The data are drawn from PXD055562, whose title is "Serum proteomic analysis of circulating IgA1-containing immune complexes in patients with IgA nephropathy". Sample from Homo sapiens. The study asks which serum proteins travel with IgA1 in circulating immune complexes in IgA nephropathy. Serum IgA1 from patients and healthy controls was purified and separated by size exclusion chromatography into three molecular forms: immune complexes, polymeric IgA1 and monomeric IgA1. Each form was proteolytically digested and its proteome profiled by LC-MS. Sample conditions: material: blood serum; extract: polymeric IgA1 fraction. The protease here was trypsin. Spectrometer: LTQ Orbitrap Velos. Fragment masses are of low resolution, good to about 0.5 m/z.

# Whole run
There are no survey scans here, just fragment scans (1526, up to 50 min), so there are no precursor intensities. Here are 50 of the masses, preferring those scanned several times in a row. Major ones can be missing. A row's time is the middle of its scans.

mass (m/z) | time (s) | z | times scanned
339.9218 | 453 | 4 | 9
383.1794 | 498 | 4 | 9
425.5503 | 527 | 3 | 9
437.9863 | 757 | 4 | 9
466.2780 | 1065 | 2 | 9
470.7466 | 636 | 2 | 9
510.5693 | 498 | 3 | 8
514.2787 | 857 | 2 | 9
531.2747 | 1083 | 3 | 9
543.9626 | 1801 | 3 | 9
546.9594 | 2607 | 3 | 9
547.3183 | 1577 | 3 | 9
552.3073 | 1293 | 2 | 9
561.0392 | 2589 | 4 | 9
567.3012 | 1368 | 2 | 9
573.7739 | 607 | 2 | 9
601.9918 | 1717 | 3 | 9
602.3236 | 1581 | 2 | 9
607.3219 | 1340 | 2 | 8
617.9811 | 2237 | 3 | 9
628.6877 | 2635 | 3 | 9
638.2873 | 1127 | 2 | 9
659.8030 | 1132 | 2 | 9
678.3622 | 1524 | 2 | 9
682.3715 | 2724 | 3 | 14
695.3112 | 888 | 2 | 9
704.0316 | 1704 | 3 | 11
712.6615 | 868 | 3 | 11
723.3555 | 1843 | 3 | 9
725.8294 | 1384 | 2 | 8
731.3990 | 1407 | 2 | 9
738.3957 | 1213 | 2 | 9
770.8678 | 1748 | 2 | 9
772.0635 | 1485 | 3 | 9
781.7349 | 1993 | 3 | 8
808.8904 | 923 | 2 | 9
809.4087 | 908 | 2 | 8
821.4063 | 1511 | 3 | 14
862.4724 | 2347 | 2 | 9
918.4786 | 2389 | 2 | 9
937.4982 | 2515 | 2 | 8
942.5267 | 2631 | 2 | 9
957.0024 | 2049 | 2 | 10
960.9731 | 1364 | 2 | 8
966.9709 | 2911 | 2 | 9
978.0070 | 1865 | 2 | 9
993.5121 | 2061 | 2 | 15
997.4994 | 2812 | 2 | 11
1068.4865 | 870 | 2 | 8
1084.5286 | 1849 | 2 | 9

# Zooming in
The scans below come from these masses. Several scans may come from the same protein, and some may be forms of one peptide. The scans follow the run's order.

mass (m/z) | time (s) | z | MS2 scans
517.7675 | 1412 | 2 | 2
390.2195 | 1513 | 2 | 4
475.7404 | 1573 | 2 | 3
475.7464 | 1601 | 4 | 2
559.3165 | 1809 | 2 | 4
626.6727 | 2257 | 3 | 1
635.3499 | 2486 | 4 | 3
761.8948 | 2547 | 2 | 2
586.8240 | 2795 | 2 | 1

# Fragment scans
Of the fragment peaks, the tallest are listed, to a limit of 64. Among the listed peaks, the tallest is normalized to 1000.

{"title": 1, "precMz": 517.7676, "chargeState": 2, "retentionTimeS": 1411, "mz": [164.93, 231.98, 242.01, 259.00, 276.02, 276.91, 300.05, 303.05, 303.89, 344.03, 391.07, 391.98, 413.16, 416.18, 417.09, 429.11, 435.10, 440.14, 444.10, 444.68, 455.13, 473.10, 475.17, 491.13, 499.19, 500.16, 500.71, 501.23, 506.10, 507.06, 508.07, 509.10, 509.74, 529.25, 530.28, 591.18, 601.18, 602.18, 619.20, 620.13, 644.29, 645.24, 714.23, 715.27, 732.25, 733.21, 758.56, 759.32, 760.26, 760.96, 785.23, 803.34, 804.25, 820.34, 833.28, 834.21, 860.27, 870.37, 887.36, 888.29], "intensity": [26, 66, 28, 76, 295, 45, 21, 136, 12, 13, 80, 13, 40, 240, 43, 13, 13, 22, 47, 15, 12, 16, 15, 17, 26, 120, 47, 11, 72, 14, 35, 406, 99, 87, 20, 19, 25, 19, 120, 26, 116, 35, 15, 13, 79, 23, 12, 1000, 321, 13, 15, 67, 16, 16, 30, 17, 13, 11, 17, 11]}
Call: SSGASASALQR
How sure: 0.95
Annotation: 509.10 [precursor-H2O++], 416.18 [y3+], 303.05 [b4+ or y2+], 619.20 [b8+], 509.74 [precursor-NH3++], 803.34 [y8+], 231.98 [b3+], 444.10 [b6-NH3+], 417.09 [y3+ M+1], 620.13 [b8+ M+1], 601.18 [b8-H2O+], 804.25 [y8+ M+1]

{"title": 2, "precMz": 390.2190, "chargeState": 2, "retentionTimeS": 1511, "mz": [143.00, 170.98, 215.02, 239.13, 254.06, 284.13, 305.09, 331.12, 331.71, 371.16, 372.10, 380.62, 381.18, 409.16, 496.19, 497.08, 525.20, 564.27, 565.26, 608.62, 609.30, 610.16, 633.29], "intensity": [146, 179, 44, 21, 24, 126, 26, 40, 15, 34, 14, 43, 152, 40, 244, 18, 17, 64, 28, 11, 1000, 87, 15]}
Call: GILSFDK
How sure: 0.98
Annotation: 609.30 [y5+], 496.19 [y4+], 170.98 [b2+], 381.18 [precursor-H2O++], 143.00 [a2+], 284.13 [b3+], 610.16 [y5+ M+1], 409.16 [y3+], 371.16 [b4+], 305.09 [y5++], 497.08 [y4+ M+1], 633.29 [b6+]

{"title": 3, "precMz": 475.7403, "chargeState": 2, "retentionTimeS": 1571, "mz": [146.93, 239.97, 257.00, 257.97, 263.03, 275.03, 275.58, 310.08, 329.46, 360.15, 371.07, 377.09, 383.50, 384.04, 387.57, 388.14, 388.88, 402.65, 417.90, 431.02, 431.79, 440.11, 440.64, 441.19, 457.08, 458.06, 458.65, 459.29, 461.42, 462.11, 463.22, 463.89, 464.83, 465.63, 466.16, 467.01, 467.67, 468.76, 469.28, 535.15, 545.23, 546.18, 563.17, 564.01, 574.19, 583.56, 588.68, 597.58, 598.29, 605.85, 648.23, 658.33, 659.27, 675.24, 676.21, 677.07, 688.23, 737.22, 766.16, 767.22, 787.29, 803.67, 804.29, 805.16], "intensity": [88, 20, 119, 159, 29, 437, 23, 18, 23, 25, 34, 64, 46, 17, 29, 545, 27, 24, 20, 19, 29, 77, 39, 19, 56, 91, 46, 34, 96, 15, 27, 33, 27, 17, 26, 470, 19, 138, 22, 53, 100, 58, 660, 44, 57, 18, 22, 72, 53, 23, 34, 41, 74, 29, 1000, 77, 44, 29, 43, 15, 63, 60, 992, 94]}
Call: AMSSWLQK
How sure: 0.95
Annotation: 676.21 [b6+], 804.29 [b7+], 563.17 [b5+], 388.14 [y3+], 467.01 [precursor-H2O++], 275.03 [y2+], 257.97 [y2-NH3+], 257.00 [y2-H2O+], 545.23 [b5-H2O+], 805.16 [b7+ M+1], 146.93 [y1+], 440.11 [y7++], 677.07 [b6+ M+1], 377.09 [b4+], 787.29 [b7-NH3+], 574.19 [y4+], 535.15 [a5+], 564.01 [b5+ M+1], 648.23 [a6+]

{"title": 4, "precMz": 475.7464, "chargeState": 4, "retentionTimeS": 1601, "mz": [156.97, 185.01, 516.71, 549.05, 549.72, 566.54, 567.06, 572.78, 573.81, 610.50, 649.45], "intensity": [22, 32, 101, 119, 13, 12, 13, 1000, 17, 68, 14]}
Call: ELAEIEAIQESLQPSDK
How sure: 0.60
Lower-ranked matches: something else 0.40
Annotation: 572.78 [y10++], 516.71 [y9++]

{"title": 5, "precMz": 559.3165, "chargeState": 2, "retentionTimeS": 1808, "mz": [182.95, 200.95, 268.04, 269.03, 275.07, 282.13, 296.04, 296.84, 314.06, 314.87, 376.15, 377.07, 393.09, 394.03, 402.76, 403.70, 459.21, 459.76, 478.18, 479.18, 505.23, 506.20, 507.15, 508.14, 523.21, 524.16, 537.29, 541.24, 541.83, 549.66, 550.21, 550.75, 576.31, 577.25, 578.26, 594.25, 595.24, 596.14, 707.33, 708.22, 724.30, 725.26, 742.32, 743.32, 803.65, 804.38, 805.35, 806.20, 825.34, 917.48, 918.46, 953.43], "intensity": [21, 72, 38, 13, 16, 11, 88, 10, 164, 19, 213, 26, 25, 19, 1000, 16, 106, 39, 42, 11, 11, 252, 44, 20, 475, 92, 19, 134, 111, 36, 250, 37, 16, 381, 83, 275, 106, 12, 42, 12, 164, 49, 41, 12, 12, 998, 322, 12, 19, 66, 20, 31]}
Call: ISNGIGTVTAGK
How sure: 0.90
Annotation: 550.21 [precursor-H2O++], 376.15 [y4+], 724.30 [b8-H2O+], 459.21 [y10++], 200.95 [b2+], 917.48 [y10+], 742.32 [b8+], 953.43 [b11-H2O+], 377.07 [y4+ M+1], 182.95 [b2-H2O+], 918.46 [y10+ M+1], 275.07 [y3+], 743.32 [b8+ M+1]

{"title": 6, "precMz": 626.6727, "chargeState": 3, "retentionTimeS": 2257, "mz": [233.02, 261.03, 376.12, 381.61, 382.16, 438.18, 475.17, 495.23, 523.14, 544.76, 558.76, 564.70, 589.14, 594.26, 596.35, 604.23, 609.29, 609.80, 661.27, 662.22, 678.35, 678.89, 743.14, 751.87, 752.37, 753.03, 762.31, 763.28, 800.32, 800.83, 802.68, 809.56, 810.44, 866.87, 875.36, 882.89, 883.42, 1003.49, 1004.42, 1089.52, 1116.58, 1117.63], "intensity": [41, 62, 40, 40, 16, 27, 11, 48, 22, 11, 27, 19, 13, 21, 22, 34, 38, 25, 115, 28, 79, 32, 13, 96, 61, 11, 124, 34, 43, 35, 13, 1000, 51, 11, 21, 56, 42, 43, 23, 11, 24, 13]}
Call: YPTLWTEQVKSRQNK
How sure: 0.90
Annotation: 809.56 [y13++ or b13++], 762.31 [b6+], 661.27 [b5+], 233.02 [a2+], 609.29 [y10++], 763.28 [b6+ M+1], 662.22 [b5+ M+1], 558.76 [y9++], 1116.58 [y9+], 1117.63 [y9+ M+1], 475.17 [b4+]

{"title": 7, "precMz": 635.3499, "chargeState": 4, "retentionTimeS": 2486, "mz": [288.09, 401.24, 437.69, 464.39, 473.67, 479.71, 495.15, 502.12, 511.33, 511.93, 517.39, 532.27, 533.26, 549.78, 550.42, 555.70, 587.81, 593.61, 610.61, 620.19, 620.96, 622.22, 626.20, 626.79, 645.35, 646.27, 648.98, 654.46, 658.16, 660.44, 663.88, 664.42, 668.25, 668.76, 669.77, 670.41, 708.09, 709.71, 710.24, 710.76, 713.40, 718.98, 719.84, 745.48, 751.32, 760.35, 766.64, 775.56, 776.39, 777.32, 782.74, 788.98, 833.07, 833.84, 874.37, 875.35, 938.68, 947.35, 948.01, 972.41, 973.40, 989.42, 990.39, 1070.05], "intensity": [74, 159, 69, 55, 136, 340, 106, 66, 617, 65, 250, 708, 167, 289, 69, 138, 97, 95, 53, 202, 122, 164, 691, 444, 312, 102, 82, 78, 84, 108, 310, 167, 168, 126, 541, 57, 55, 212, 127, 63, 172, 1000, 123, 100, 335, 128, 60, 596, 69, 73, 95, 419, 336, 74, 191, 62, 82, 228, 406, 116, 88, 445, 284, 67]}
Call: CAGLHLPPRAPSSPALQALAGQAGVR
How sure: 0.90
Annotation: 626.20 [y13++], 669.77 [y14++], 788.98 [y24+++ or b25+++], 713.40 [y15++ or b22+++], 972.41 [y20++], 658.16 [y7+], 648.98 [y20+++]

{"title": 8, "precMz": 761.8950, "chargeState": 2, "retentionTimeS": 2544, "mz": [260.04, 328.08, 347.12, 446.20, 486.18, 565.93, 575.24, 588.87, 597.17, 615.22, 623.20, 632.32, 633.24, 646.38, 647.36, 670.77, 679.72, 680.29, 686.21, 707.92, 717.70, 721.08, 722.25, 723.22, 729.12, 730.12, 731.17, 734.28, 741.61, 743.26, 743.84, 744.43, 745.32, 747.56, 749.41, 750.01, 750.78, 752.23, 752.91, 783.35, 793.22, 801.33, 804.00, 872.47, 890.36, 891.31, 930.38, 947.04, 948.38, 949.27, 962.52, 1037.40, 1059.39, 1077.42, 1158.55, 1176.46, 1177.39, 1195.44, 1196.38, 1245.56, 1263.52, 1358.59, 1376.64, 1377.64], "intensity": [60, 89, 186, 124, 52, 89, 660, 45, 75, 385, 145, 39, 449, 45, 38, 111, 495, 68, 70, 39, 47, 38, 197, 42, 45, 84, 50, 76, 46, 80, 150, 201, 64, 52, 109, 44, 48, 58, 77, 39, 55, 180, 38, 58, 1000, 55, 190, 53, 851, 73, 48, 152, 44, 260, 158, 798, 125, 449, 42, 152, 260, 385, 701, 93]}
Call: TILGTM[Oxidation]PAFEVSLQ
How sure: 0.99
Annotation: 890.36 [y8+], 948.38 [b9+], 1176.46 [b11+], 1376.64 [b13+], 575.24 [y5+], 633.24 [b6+], 1195.44 [y11+], 1358.59 [b13-H2O+], 615.22 [b6-H2O+], 1263.52 [b12+], 1077.42 [b10+], 722.25 [y6+], 930.38 [b9-H2O+], 347.12 [y3+], 801.33 [b8+], 1158.55 [b11-H2O+], 1037.40 [y9+], 1245.56 [b12-H2O+], 1177.39 [b11+ M+1], 446.20 [y4+], 1377.64 [b13+ M+1], 328.08 [b3+], 752.91 [precursor-H2O++], 949.27 [b9+ M+1], 260.04 [y2+], 872.47 [y8-H2O+], 793.22 [y7+], 891.31 [y8+ M+1], 486.18 [b5+], 1059.39 [b10-H2O+], 1196.38 [y11+ M+1], 723.22 [y6+ M+1], 783.35 [b8-H2O+]

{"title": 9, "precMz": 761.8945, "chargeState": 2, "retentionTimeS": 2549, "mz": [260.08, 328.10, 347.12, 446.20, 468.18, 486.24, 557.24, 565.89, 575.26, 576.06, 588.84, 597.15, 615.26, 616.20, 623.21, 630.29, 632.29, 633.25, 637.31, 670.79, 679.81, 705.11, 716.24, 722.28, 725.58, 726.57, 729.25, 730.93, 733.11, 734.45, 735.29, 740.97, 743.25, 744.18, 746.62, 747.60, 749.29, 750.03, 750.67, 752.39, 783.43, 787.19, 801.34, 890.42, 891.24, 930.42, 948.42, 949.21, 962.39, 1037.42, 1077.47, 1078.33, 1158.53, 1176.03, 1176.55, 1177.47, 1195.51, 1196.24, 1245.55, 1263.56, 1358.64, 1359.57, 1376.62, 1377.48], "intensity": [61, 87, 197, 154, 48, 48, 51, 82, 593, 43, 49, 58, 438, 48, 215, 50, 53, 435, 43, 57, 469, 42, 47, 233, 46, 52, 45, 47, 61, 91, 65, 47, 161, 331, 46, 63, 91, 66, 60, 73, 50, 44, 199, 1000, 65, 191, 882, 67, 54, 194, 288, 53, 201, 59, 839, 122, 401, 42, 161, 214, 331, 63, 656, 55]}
The same precursor as scan 8 and at about the same time. Recurring here: that scan's y2+, y3+, y4+, y5+, y6+, y8+, y9+ and y11+.
Call: TILGTM[Oxidation]PAFEVSLQ
How sure: 0.99
Annotation: 890.42 [y8+], 948.42 [b9+], 1176.55 [b11+], 1376.62 [b13+], 575.26 [y5+], 615.26 [b6-H2O+], 633.25 [b6+], 1195.51 [y11+], 1358.64 [b13-H2O+], 1077.47 [b10+], 722.28 [y6+], 1263.56 [b12+], 1158.53 [b11-H2O+], 801.34 [b8+], 347.12 [y3+], 1037.42 [y9+], 930.42 [b9-H2O+], 1245.55 [b12-H2O+], 446.20 [y4+], 328.10 [b3+], 891.24 [y8+ M+1], 1359.57 [b13-H2O+ M+1], 260.08 [y2+], 1377.48 [b13+ M+1], 1078.33 [b10+ M+1], 557.24 [y5-H2O+], 783.43 [b8-H2O+], 468.18 [b5-H2O+], 486.24 [b5+], 576.06 [y5+ M+1]

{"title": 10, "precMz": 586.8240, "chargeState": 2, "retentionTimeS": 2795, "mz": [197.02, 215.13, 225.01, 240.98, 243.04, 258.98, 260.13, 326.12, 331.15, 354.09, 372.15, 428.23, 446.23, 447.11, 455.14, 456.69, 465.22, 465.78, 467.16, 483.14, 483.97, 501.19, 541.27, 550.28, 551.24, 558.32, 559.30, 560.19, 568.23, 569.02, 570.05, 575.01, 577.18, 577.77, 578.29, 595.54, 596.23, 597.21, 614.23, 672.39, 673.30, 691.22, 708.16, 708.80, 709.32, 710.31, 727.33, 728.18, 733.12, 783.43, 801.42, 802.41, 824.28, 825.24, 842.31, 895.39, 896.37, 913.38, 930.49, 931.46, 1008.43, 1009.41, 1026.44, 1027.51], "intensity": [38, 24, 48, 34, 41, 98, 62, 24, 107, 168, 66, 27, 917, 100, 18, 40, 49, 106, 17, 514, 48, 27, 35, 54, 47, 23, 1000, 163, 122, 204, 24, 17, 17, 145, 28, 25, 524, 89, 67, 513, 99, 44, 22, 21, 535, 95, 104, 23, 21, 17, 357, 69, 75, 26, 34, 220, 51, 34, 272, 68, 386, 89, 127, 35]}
Call: ELKENLDRR
How sure: 0.90
Lower-ranked matches: ELEKNLDRR 0.10
These differ by one swap of neighbours.
Annotation, assuming the first: 559.30 [y4+], 446.23 [y3+], 709.32 [b6-H2O+], 596.23 [b5-H2O+], 930.49 [y7+], 354.09 [b3-NH3+], 560.19 [y4+ M+1], 577.77 [precursor-H2O++], 1026.44 [y8-NH3+], 331.15 [y2+], 465.78 [y7++], 727.33 [b6+], 447.11 [y3+ M+1], 673.30 [y5+], 824.28 [b7-H2O+], 931.46 [y7+ M+1], 614.23 [b5+], 225.01 [b2-H2O+], 243.04 [b2+], 541.27 [y4-H2O+], 1027.51 [y8-NH3+ M+1], 913.38 [y7-NH3+], 842.31 [b7+], 428.23 [y3-H2O+], 825.24 [b7-H2O+ M+1], 215.13 [a2+], 728.18 [b6+ M+1]

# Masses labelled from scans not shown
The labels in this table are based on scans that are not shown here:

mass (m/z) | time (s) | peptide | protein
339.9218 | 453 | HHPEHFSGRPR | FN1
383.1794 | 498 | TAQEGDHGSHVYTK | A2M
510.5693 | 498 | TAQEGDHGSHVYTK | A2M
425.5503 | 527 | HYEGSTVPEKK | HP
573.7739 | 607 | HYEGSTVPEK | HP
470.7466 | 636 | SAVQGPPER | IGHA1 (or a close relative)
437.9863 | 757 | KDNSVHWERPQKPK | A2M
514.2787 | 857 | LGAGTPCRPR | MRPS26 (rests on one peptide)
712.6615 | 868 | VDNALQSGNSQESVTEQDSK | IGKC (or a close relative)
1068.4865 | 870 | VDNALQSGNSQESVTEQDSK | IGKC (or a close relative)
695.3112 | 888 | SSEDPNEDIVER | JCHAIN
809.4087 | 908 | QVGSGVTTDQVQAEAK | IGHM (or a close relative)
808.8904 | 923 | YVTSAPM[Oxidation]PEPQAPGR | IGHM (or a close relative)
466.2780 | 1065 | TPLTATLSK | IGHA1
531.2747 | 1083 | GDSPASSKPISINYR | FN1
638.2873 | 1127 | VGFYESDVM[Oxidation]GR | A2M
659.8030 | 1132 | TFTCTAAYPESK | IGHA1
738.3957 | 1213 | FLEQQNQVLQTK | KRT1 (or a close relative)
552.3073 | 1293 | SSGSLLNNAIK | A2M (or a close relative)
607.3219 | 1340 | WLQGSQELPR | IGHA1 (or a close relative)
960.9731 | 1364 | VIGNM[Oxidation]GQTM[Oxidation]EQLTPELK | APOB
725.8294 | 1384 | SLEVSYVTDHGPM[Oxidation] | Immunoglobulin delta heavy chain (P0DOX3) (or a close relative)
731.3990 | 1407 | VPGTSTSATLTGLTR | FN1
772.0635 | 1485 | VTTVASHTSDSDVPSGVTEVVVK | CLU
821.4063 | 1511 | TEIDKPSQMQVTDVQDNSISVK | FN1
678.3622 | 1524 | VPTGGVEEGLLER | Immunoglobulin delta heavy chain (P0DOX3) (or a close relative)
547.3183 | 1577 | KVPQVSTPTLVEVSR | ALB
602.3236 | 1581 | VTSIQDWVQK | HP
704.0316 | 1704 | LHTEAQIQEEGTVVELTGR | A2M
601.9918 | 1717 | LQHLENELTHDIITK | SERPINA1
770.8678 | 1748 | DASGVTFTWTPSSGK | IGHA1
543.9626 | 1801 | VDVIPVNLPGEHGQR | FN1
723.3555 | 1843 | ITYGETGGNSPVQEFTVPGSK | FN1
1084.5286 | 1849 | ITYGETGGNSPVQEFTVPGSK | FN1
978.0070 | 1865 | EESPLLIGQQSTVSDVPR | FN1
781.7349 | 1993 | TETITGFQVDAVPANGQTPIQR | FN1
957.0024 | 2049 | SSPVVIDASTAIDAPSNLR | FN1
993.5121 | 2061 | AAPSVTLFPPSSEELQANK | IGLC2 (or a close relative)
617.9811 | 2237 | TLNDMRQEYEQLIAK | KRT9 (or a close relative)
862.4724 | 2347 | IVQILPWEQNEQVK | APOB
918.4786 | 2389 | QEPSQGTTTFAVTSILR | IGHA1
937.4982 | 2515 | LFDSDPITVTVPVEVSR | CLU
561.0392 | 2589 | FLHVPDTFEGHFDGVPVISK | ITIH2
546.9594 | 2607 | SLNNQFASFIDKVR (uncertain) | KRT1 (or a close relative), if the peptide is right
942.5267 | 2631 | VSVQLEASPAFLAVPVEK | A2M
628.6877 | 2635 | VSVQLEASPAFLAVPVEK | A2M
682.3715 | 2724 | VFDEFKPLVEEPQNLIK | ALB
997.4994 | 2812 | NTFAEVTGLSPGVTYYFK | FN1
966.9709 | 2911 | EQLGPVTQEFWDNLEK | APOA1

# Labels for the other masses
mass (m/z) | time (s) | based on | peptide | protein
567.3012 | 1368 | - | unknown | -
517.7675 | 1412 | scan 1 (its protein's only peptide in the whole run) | SSGASASALQR | GNG10 (rests on one peptide)
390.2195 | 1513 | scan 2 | GILSFDK | HP (or a close relative)
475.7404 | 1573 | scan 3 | AMSSWLQK | APOB
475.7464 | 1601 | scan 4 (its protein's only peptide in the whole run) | ELAEIEAIQESLQPSDK (uncertain) | IGFBP4, if the peptide is right (rests on one peptide)
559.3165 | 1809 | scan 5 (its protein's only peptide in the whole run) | ISNGIGTVTAGK | SERPINC1 of Bos taurus, a contaminant (rests on one peptide)
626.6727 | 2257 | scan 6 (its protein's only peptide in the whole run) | YPTLWTEQVKSRQNK | SMOC2 (rests on one peptide)
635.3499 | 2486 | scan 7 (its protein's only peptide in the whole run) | CAGLHLPPRAPSSPALQALAGQAGVR | RUSC1 (rests on one peptide)
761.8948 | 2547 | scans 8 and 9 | TILGTM[Oxidation]PAFEVSLQ | APOB
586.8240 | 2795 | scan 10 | ELKENLDRR | SHROOM3 (or a close relative)

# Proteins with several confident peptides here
- Scans 3, 8 and 9: 2 peptides of Apolipoprotein B-100 (APOB, P04114). These scans cover residues 1233-1240 and 2592-2605 of its 4563 residues.